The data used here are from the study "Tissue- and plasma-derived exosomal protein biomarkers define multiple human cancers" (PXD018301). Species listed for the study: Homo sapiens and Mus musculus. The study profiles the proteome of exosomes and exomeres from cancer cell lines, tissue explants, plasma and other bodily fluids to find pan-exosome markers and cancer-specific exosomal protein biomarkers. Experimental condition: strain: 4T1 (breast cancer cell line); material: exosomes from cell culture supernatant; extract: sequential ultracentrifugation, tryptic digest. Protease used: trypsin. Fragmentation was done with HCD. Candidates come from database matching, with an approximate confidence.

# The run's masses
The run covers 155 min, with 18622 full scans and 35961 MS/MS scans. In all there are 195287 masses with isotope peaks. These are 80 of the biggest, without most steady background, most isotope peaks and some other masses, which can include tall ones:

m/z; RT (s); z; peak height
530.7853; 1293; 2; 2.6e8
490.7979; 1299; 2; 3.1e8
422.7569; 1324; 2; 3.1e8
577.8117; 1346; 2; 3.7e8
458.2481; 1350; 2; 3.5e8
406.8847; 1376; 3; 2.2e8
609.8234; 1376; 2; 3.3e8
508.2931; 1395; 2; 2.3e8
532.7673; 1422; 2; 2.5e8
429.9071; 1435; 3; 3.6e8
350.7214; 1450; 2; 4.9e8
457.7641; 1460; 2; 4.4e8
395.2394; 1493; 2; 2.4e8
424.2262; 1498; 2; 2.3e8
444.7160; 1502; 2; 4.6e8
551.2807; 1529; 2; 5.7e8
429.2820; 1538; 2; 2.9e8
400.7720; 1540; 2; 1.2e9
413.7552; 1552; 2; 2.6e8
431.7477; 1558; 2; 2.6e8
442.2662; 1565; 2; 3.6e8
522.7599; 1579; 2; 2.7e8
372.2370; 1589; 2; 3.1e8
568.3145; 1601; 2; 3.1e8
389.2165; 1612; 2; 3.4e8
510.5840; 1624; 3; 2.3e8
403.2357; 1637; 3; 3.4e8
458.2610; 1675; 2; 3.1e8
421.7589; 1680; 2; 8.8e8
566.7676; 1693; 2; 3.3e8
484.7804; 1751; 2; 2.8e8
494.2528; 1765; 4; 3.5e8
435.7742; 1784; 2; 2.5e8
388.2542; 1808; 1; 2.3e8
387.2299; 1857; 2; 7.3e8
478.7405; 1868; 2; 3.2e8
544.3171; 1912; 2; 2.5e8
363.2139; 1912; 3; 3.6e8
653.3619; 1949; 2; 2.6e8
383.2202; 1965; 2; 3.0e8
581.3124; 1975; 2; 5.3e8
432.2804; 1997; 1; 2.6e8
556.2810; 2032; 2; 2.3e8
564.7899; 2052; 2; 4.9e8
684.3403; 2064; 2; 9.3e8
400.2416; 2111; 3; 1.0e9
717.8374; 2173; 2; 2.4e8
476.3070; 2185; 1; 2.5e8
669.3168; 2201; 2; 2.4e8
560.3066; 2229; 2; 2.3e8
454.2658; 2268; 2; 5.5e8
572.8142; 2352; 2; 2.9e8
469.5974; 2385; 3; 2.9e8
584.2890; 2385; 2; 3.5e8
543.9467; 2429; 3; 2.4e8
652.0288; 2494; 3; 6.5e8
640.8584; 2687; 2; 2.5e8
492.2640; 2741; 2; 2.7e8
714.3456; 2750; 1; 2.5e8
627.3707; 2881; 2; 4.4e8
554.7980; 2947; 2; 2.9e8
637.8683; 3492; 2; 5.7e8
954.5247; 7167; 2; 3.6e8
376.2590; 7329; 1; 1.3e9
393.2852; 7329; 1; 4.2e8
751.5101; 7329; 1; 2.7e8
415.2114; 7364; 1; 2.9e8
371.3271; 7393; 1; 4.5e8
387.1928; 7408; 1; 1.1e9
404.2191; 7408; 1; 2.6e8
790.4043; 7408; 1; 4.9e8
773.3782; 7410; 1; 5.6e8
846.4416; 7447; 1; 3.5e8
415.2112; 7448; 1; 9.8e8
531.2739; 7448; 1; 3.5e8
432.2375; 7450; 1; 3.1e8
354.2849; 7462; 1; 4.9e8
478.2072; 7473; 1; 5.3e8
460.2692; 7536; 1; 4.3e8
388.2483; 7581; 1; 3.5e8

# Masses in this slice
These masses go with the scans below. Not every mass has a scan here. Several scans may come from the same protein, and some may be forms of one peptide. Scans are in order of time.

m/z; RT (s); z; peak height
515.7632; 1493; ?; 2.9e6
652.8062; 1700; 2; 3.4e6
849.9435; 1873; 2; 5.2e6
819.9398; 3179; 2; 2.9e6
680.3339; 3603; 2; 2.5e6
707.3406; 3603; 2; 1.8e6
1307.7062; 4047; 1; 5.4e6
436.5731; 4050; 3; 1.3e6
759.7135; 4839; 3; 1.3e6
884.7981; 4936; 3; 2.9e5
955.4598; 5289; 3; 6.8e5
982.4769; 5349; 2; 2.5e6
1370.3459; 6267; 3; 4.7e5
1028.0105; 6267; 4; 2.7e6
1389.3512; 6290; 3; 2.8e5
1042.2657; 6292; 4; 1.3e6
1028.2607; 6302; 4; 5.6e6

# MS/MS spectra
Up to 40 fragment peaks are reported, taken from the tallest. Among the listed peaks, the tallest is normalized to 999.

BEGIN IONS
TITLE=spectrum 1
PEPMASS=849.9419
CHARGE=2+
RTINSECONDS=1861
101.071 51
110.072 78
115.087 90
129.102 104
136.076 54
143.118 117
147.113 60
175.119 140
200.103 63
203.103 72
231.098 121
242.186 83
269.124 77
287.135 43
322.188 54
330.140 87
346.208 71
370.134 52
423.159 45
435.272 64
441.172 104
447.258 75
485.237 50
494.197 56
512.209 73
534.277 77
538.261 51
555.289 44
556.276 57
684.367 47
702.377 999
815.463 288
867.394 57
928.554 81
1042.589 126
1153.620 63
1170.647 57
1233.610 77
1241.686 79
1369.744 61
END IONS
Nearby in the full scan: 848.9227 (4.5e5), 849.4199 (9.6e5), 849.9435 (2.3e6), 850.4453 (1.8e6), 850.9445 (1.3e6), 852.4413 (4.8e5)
Putative peptide: DGR[+0.9840]GAAQNIIPASTGAAK (90%)
Protein: Glyceraldehyde-3-phosphate dehydrogenase (Gapdh, P16858)
Identified fragments:
mz,ion
147.113,y1
346.208,y4
447.258,y5
702.377,y8
815.463,y9
928.554,y10
1042.589,y11
1170.647,y12
1241.686,y13
1369.744,y15
330.140,b3
129.102,y1-H2O
684.367,y8-H2O
1153.620,y12-NH3
370.134,b4-NH3
441.172,b5-NH3
512.209,b6-NH3
867.394,b9-NH3
200.103,internal-AQ
485.237,internal-PASTGA
101.071,immonium Q

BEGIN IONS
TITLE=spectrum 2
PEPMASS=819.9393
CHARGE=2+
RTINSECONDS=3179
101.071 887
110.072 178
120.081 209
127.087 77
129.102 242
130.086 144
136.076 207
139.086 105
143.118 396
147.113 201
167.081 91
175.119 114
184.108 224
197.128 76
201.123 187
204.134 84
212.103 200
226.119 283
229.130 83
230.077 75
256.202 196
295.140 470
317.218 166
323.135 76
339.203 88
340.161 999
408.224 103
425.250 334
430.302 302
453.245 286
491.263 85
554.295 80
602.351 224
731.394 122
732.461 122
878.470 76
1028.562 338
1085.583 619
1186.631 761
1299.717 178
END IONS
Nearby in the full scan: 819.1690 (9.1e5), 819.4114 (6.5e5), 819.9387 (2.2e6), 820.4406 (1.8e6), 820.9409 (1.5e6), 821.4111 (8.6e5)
Putative peptide: unknown

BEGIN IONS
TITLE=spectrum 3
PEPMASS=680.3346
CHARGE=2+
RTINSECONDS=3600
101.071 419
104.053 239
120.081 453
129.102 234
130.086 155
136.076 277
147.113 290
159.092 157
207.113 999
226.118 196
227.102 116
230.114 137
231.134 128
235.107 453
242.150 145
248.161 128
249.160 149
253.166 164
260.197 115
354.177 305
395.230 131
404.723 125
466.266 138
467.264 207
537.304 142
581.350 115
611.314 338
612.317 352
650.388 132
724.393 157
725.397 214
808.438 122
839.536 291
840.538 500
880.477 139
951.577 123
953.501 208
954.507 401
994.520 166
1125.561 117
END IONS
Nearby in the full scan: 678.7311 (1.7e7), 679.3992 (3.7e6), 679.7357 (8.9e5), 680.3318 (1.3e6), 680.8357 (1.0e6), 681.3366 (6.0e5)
Putative peptide: SFMNTELAAFTK (99%)
Protein: Protein S100-A11 (S100a11, P50543)
Identified fragments:
mz,ion
147.113,y1
248.161,y2
395.230,y3
466.266,y4
537.304,y5
650.388,y6
880.477,y8
994.520,y9
1125.561,y10
235.107,b2
129.102,y1-H2O
130.086,y1-NH3
231.134,y2-NH3
207.113,a2
104.053,immonium M
120.081,immonium F

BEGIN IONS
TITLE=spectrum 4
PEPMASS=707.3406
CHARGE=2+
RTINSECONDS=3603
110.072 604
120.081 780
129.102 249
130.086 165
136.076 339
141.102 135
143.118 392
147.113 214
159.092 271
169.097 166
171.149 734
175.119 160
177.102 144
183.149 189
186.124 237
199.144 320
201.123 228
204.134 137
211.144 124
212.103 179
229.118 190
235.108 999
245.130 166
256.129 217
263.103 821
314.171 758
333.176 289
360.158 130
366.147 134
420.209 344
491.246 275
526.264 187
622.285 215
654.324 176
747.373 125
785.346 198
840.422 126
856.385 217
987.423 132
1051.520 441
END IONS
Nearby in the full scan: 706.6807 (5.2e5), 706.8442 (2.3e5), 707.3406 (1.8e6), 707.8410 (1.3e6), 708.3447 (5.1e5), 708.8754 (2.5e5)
Putative peptide: VVDLMAYMASK[+57.0215]E (65%); or VVDLMAYMASKE[+57.0215] (10%); or other (25%)
The doubt is over which residue is modified.
Protein: Glyceraldehyde-3-phosphate dehydrogenase (Gapdh, P16858), if the peptide is right
Identified fragments for the leading candidate:
mz,ion
333.176,y2
420.209,y3
491.246,y4
622.285,y5
785.346,y6
856.385,y7
987.423,y8
199.144,b2
314.171,b3
171.149,a2
360.158,internal-DLM
366.147,internal-MAY
136.076,immonium Y

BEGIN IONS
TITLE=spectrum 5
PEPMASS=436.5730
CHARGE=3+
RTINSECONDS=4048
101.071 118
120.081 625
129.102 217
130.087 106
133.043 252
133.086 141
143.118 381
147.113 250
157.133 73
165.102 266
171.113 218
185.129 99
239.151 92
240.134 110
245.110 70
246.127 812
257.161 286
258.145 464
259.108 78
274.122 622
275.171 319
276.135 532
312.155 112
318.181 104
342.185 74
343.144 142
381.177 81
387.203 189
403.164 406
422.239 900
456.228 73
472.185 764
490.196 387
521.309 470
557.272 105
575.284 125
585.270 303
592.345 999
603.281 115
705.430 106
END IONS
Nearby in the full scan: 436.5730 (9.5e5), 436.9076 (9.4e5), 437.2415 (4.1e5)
Putative peptide: C[+57.0215]IESLIAVFQK (99%)
Protein: Protein S100-A11 (S100a11, P50543)
Identified fragments:
mz,ion
147.113,y1
275.171,y2
422.239,y3
521.309,y4
592.345,y5
705.430,y6
274.122,b2
403.164,b3
490.196,b4
603.281,b5
129.102,y1-H2O
130.087,y1-NH3
257.161,y2-H2O
258.145,y2-NH3
472.185,b4-H2O
585.270,b5-H2O
133.043,a1
246.127,a2
575.284,a5
143.118,internal-AV-CO
157.133,internal-IA-CO
171.113,internal-AV
185.129,internal-IA
276.135,internal-FQ
318.181,internal-AVF
101.071,immonium Q
120.081,immonium F

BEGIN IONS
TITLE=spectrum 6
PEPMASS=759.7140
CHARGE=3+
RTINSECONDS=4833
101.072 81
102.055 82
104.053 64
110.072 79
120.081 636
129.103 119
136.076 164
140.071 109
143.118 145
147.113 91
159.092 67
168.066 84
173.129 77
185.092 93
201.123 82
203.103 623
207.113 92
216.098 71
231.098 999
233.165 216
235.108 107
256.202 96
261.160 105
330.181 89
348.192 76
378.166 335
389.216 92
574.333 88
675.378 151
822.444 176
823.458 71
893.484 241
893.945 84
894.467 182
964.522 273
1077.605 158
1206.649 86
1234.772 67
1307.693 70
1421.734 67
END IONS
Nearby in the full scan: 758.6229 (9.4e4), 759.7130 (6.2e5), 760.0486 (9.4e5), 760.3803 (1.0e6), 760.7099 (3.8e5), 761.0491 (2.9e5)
Putative peptide: TEFLSFMNTELAAFTK[+57.0215]NQK (90%)
Protein: Protein S100-A11 (S100a11, P50543)
Identified fragments:
mz,ion
147.113,y1
389.216,y3
574.333,y4
675.378,y5
822.444,y6
893.484,y7
964.522,y8
1077.605,y9
1206.649,y10
1307.693,y11
1421.734,y12
893.945,y15++
231.098,b2
378.166,b3
129.103,y1-H2O
203.103,a2
173.129,internal-LS-CO
201.123,internal-LS
207.113,internal-SF-CO
216.098,internal-NT
233.165,internal-FL-CO
235.108,internal-SF
261.160,internal-FL
330.181,internal-FLS-H2O
348.192,internal-FLS
101.072,immonium Q
102.055,immonium E
104.053,immonium M
120.081,immonium F

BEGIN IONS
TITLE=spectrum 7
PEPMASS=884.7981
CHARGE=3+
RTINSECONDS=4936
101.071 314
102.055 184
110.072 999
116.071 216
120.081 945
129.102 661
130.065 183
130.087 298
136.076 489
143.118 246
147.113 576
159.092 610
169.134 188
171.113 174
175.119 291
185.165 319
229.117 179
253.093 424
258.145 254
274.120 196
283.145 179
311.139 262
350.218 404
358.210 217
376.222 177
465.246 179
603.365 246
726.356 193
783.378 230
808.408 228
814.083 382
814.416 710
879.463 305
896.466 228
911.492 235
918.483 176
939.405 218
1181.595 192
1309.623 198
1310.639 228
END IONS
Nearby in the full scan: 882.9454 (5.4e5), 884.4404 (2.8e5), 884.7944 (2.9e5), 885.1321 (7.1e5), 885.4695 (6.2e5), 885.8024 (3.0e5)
Putative peptide: VIHDNFGIVEGLMTTVH[+57.0215]AITATQK (15%); or VIHDNFGIVEGLM[+57.0215]TTVHAITATQK (15%); or VIHDNFGIVE[+57.0215]GLMTTVHAITATQK (5%); or other (65%)
The doubt is over which residue is modified.
Protein: Glyceraldehyde-3-phosphate dehydrogenase (Gapdh, P16858), if the peptide is right
Identified fragments for the leading candidate:
mz,ion
147.113,y1
376.222,y3
814.083,y22+++
350.218,b3
465.246,b4
726.356,b6
783.378,b7
896.466,b8
1181.595,b11
814.416,b15++
129.102,y1-H2O
130.087,y1-NH3
258.145,y2-NH3
358.210,y3-H2O
185.165,a2
143.118,internal-GI-CO
171.113,internal-GI
229.117,internal-VE
253.093,internal-HD
101.071,immonium Q
102.055,immonium E
110.072,immonium H
120.081,immonium F

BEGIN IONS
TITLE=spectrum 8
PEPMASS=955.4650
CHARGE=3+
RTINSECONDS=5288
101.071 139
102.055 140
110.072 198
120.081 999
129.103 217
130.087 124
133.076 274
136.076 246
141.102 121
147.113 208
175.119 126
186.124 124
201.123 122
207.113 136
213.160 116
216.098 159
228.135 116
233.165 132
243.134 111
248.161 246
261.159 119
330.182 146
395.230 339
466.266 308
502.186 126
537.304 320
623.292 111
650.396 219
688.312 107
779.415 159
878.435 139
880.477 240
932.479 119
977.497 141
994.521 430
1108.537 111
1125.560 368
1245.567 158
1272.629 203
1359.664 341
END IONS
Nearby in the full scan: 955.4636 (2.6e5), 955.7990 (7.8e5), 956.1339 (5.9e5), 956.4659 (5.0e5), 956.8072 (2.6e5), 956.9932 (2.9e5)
Putative peptide: DGNNTQLSK[+57.0215]TEFLSFMNTELAAFTK (30%); or DGNNTQLSKTE[+57.0215]FLSFMNTELAAFTK (20%); or [+57.0215]-DGNNTQLSKTEFLSFMNTELAAFTK (5%); or other (45%)
The doubt is over which residue is modified.
Protein: Protein S100-A11 (S100a11, P50543), if the peptide is right
Identified fragments for the leading candidate:
mz,ion
147.113,y1
248.161,y2
395.230,y3
466.266,y4
537.304,y5
880.477,y8
994.521,y9
1125.560,y10
1272.629,y11
1359.664,y12
502.186,b5
1245.567,b11
623.292,b11++
129.103,y1-H2O
130.087,y1-NH3
977.497,y9-NH3
1108.537,y10-NH3
688.312,b12-NH3++
201.123,internal-LS
216.098,internal-NT
233.165,internal-FL-CO
243.134,internal-EL
261.159,internal-FL
101.071,immonium Q
102.055,immonium E
120.081,immonium F

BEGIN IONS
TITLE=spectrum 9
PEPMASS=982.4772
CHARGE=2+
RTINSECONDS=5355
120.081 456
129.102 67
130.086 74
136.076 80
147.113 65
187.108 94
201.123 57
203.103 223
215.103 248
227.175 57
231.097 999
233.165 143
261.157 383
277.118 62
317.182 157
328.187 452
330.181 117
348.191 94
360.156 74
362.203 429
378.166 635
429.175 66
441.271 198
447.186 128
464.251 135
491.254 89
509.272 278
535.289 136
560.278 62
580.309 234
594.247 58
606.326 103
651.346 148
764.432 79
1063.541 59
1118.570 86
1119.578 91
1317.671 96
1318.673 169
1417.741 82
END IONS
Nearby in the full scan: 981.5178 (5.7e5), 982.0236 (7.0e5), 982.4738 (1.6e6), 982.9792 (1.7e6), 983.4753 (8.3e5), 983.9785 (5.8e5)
Relative to scan 6, the neutral mass is about 313.18 Da lighter. Recurring here: scan 6's b2 and b3. Moved by the same mass: that scan's y4 to 261.157 (y2 here), y5 to 362.203 (y3 here), y6 to 509.272 (y4 here), y7 to 580.309 (y5 here), y8 to 651.346 (y6 here).
Putative peptide: TEFLSFMNTELAAFTKN (99%)
Protein: Protein S100-A11 (S100a11, P50543)
Identified fragments:
mz,ion
261.157,y2
362.203,y3
509.272,y4
580.309,y5
651.346,y6
764.432,y7
231.097,b2
378.166,b3
491.254,b4
360.156,b3-H2O
203.103,a2
201.123,internal-LS
277.118,internal-EF
330.181,internal-FLS-H2O
348.191,internal-FLS
120.081,immonium F

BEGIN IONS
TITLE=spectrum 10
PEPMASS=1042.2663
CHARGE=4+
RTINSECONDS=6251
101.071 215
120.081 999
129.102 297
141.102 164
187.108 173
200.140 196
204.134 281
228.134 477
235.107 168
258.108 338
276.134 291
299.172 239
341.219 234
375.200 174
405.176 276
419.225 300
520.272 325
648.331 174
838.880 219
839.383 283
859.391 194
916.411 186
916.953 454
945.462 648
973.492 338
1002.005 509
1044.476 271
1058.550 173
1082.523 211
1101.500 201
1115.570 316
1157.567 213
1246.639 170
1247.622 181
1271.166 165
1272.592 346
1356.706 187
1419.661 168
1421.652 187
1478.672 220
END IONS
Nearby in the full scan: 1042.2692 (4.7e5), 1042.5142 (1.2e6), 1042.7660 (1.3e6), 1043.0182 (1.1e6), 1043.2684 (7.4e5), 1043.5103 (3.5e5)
Putative peptide: unidentified

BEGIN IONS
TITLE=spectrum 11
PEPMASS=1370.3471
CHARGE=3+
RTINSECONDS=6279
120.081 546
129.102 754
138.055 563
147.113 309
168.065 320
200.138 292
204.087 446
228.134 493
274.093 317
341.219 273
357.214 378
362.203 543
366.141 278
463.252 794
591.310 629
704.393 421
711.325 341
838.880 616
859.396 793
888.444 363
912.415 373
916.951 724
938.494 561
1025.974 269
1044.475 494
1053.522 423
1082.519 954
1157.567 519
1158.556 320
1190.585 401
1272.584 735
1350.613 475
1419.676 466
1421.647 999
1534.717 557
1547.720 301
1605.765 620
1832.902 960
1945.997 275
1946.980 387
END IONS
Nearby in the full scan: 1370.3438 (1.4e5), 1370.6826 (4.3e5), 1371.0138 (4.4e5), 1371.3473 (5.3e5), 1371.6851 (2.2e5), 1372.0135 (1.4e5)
Putative peptide: KLDLNC[+57.0215]DGQLDFQEFLNLIGGLAIAC[+57.0215]HDSFIQTSQK (99%)
Protein: Protein S100-A11 (S100a11, P50543)
Identified fragments:
mz,ion
147.113,y1
362.203,y3
463.252,y4
591.310,y5
704.393,y6
938.494,y8
1053.522,y9
1190.585,y10
1350.613,y11
1421.647,y12
711.325,y12++
1534.717,y13
1605.765,y14
888.444,y16++
1832.902,y17
916.951,y17++
1945.997,y18
357.214,b3
859.396,b7
1044.475,b9
1157.567,b10
1272.584,b11
1419.676,b12
1547.720,b13
838.880,b14++
912.415,b15++
1025.974,b17++
1082.519,b18++
129.102,y1-H2O
1158.556,b20-H2O++
200.138,internal-LN-CO
228.134,internal-LN
341.219,internal-LNL
120.081,immonium F

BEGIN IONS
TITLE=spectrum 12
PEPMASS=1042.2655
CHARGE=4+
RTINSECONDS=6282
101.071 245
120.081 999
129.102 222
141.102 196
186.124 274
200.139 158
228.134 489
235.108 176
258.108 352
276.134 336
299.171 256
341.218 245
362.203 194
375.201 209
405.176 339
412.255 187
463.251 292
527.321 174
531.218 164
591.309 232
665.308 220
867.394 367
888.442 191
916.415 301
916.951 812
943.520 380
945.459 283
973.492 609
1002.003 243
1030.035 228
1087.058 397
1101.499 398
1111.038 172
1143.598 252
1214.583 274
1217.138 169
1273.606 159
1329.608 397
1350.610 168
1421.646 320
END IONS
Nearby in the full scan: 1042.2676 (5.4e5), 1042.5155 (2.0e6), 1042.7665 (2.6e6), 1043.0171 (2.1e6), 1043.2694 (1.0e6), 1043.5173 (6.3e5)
Compared with scan 11, the neutral mass is about 57.01 Da heavier. The peaks in common include that scan's y3, y4, y5, y11, y12, y16++ and y17++. Shifted by that mass, divided by the ion's charge: scan 11's b7 to 916.415, b9 to 1101.499, b10 to 1214.583, b11 to 1329.608, b14++ to 867.394.
Putative peptide: K[+57.0215]LDLNC[+57.0215]DGQLDFQEFLNLIGGLAIAC[+57.0215]HDSFIQTSQK (60%); or KLD[+57.0215]LNC[+57.0215]DGQLDFQEFLNLIGGLAIAC[+57.0215]HDSFIQTSQK (15%); or [+57.0215]-KLDLNC[+57.0215]DGQLDFQEFLNLIGGLAIAC[+57.0215]HDSFIQTSQK (10%); or other (15%)
The doubt is over which residue is modified.
Protein: Protein S100-A11 (S100a11, P50543)
Identified fragments for the leading candidate:
mz,ion
362.203,y3
463.251,y4
591.309,y5
1350.610,y11
1421.646,y12
888.442,y16++
916.951,y17++
973.492,y18++
1030.035,y19++
1087.058,y20++
1143.598,y21++
1217.138,y22++
527.321,b4
916.415,b7
1101.499,b9
1214.583,b10
1329.608,b11
665.308,b11++
867.394,b14++
1111.038,b18++
129.102,y1-H2O
141.102,b2-H2O++
200.139,internal-LN-CO
228.134,internal-LN
235.108,internal-SF
258.108,internal-QE
276.134,internal-FQ
299.171,internal-GQL
341.218,internal-LNL
375.201,internal-FLN
405.176,internal-FQE
101.071,immonium Q
120.081,immonium F

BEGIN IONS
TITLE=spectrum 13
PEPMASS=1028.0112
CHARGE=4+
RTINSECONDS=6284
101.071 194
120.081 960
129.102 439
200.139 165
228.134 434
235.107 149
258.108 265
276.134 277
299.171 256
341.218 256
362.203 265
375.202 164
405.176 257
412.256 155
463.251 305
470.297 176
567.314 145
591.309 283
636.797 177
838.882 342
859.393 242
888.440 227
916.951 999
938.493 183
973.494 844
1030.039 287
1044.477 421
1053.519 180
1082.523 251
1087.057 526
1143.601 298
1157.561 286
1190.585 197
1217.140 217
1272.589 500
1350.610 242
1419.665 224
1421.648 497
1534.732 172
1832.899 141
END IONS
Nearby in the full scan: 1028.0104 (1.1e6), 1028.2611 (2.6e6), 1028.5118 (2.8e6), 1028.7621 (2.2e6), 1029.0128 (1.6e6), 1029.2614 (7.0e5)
The same neutral mass as scan 11, at another charge and at about the same time. Shared peaks include scan 11's y9, y10, y11, y12, y13, y16++, y17 and y17++.
Putative peptide: KLDLNC[+57.0215]DGQLDFQEFLNLIGGLAIAC[+57.0215]HDSFIQTSQK (99%)
Protein: Protein S100-A11 (S100a11, P50543)
Identified fragments:
mz,ion
362.203,y3
463.251,y4
591.309,y5
938.493,y8
1053.519,y9
1190.585,y10
1350.610,y11
1421.648,y12
1534.732,y13
888.440,y16++
1832.899,y17
916.951,y17++
973.494,y18++
1030.039,y19++
1087.057,y20++
1143.601,y21++
1217.140,y22++
470.297,b4
859.393,b7
1044.477,b9
1157.561,b10
1272.589,b11
636.797,b11++
1419.665,b12
838.882,b14++
1082.523,b18++
129.102,y1-H2O
567.314,b5-NH3
200.139,internal-LN-CO
228.134,internal-LN
235.107,internal-SF
258.108,internal-QE
276.134,internal-FQ
299.171,internal-GQL
341.218,internal-LNL
375.202,internal-FLN
405.176,internal-FQE
101.071,immonium Q
120.081,immonium F

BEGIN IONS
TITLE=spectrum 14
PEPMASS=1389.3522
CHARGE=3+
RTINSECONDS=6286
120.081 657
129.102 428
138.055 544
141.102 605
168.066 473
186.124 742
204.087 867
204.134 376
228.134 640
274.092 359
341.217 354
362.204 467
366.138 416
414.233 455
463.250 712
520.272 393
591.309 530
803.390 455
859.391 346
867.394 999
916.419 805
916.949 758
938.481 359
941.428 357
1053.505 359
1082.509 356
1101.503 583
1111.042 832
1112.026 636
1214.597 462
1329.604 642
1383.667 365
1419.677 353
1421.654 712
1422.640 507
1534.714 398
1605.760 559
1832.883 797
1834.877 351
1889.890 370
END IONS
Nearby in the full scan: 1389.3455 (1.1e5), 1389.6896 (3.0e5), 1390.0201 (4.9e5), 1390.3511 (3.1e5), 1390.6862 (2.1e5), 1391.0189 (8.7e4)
Putative peptide: [+57.0215]-KLDLNC[+57.0215]DGQLDFQEFLNLIGGLAIAC[+57.0215]HDSFIQTSQK (30%); or K[+57.0215]LDLNC[+57.0215]DGQLDFQEFLNLIGGLAIAC[+57.0215]HDSFIQTSQK (5%); or other (65%)
The doubt is over which residue is modified.
Protein: Protein S100-A11 (S100a11, P50543), if the peptide is right
Identified fragments for the leading candidate:
mz,ion
362.204,y3
463.250,y4
591.309,y5
938.481,y8
1053.505,y9
1421.654,y12
1534.714,y13
1605.760,y14
803.390,y14++
1832.883,y17
916.949,y17++
186.124,b1
414.233,b3
916.419,b7
1101.503,b9
1214.597,b10
1329.604,b11
867.394,b14++
1111.042,b18++
129.102,y1-H2O
141.102,b2-H2O++
1383.667,parent-NH3+++
228.134,internal-LN
341.217,internal-LNL
120.081,immonium F

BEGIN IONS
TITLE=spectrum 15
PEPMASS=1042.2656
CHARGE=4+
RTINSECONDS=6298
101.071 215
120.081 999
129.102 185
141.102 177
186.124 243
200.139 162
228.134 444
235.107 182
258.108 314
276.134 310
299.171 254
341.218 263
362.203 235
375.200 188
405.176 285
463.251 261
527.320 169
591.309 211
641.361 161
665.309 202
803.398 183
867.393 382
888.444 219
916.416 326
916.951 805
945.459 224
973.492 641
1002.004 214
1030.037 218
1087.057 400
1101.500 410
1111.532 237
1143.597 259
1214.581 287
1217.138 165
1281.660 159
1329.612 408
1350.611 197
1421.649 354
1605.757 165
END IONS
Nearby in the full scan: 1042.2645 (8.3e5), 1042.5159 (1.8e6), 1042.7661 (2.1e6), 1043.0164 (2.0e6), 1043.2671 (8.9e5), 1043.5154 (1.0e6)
Against scan 11, the neutral mass is about 57.01 Da heavier. Shared peaks include that scan's y3, y4, y5, y11, y12, y14, y16++ and y17++. Moved by the same mass, divided by the ion's charge: scan 11's b7 to 916.416, b9 to 1101.500, b10 to 1214.581, b11 to 1329.612, b14++ to 867.393.
Putative peptide: K[+57.0215]LDLNC[+57.0215]DGQLDFQEFLNLIGGLAIAC[+57.0215]HDSFIQTSQK (60%); or KLD[+57.0215]LNC[+57.0215]DGQLDFQEFLNLIGGLAIAC[+57.0215]HDSFIQTSQK (15%); or [+57.0215]-KLDLNC[+57.0215]DGQLDFQEFLNLIGGLAIAC[+57.0215]HDSFIQTSQK (10%); or other (15%)
The doubt is over which residue is modified.
Protein: Protein S100-A11 (S100a11, P50543)
Identified fragments for the leading candidate:
mz,ion
362.203,y3
463.251,y4
591.309,y5
1350.611,y11
1421.649,y12
1605.757,y14
888.444,y16++
916.951,y17++
973.492,y18++
1030.037,y19++
1087.057,y20++
1143.597,y21++
1217.138,y22++
1281.660,y23++
527.320,b4
641.361,b5
916.416,b7
1101.500,b9
1214.581,b10
1329.612,b11
665.309,b11++
867.393,b14++
129.102,y1-H2O
141.102,b2-H2O++
200.139,internal-LN-CO
228.134,internal-LN
235.107,internal-SF
258.108,internal-QE
276.134,internal-FQ
299.171,internal-GQL
341.218,internal-LNL
375.200,internal-FLN
405.176,internal-FQE
101.071,immonium Q
120.081,immonium F

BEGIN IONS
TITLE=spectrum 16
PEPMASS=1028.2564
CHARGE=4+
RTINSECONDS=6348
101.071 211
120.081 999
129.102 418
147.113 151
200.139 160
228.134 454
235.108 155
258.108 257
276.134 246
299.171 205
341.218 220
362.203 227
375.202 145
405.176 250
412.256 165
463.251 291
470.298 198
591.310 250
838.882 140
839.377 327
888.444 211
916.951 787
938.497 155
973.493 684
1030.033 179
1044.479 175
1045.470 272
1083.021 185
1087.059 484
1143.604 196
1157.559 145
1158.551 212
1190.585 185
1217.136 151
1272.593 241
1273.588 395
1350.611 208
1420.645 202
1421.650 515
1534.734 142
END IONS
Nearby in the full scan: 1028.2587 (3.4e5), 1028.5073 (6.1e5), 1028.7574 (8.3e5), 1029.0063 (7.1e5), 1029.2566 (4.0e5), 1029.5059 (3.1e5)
Compared with scan 11, this peptide measures about 0.98 Da heavier. Recurring here: that scan's y5, y8, y10, y11, y12, y13, y16++ and y17++. Shifted by that mass, divided by the ion's charge: that scan's b9 to 1045.470, b10 to 1158.551, b11 to 1273.588, b12 to 1420.645, b14++ to 839.377.
Putative peptide: KLDLN[+0.9840]C[+57.0215]DGQLDFQEFLNLIGGLAIAC[+57.0215]HDSFIQTSQK (85%); or KLDLNC[+57.0215]DGQ[+0.9840]LDFQEFLNLIGGLAIAC[+57.0215]HDSFIQTSQK (10%)
The doubt is over which residue is modified.
Protein: Protein S100-A11 (S100a11, P50543)
Identified fragments for the leading candidate:
mz,ion
147.113,y1
362.203,y3
463.251,y4
591.310,y5
938.497,y8
1190.585,y10
1350.611,y11
1421.650,y12
1534.734,y13
888.444,y16++
916.951,y17++
973.493,y18++
1030.033,y19++
1087.059,y20++
1143.604,y21++
1217.136,y22++
470.298,b4
1045.470,b9
1158.551,b10
1273.588,b11
1420.645,b12
839.377,b14++
1083.021,b18++
129.102,y1-H2O
200.139,internal-LN-CO
228.134,internal-LN
235.108,internal-SF
258.108,internal-QE
276.134,internal-FQ
299.171,internal-GQL
341.218,internal-LNL
375.202,internal-FLN
405.176,internal-FQE
101.071,immonium Q
120.081,immonium F

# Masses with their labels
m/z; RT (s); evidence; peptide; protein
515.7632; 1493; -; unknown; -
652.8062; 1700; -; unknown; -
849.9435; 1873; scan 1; DGR[+0.9840]GAAQNIIPASTGAAK; Gapdh
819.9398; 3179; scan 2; unknown; -
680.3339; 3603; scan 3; SFMNTELAAFTK; S100a11
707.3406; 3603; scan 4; VVDLMAYMASK[+57.0215]E (uncertain); Gapdh, if the peptide is right
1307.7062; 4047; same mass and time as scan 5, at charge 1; C[+57.0215]IESLIAVFQK; S100a11
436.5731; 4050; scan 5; C[+57.0215]IESLIAVFQK; S100a11
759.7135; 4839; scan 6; TEFLSFMNTELAAFTK[+57.0215]NQK; S100a11
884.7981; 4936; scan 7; VIHDNFGIVEGLMTTVH[+57.0215]AITATQK (only a guess); Gapdh, if the peptide is right
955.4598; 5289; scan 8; DGNNTQLSK[+57.0215]TEFLSFMNTELAAFTK (only a guess); S100a11, if the peptide is right
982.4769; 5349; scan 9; TEFLSFMNTELAAFTKN; S100a11
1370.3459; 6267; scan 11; KLDLNC[+57.0215]DGQLDFQEFLNLIGGLAIAC[+57.0215]HDSFIQTSQK; S100a11
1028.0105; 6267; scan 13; KLDLNC[+57.0215]DGQLDFQEFLNLIGGLAIAC[+57.0215]HDSFIQTSQK; S100a11
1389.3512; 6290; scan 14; [+57.0215]-KLDLNC[+57.0215]DGQLDFQEFLNLIGGLAIAC[+57.0215]HDSFIQTSQK (only a guess); S100a11, if the peptide is right
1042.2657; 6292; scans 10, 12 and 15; K[+57.0215]LDLNC[+57.0215]DGQLDFQEFLNLIGGLAIAC[+57.0215]HDSFIQTSQK (site uncertain); S100a11
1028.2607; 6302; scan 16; KLDLN[+0.9840]C[+57.0215]DGQLDFQEFLNLIGGLAIAC[+57.0215]HDSFIQTSQK (site uncertain); S100a11

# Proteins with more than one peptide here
- Scans 3, 5, 6, 9, 11, 12, 13, 15 and 16: 5 peptides of Protein S100-A11 (S100a11, P50543). These scans cover residues 8-18, 32-50 and 61-96 of its 98 residues. Scans 8 and 14 may belong here too.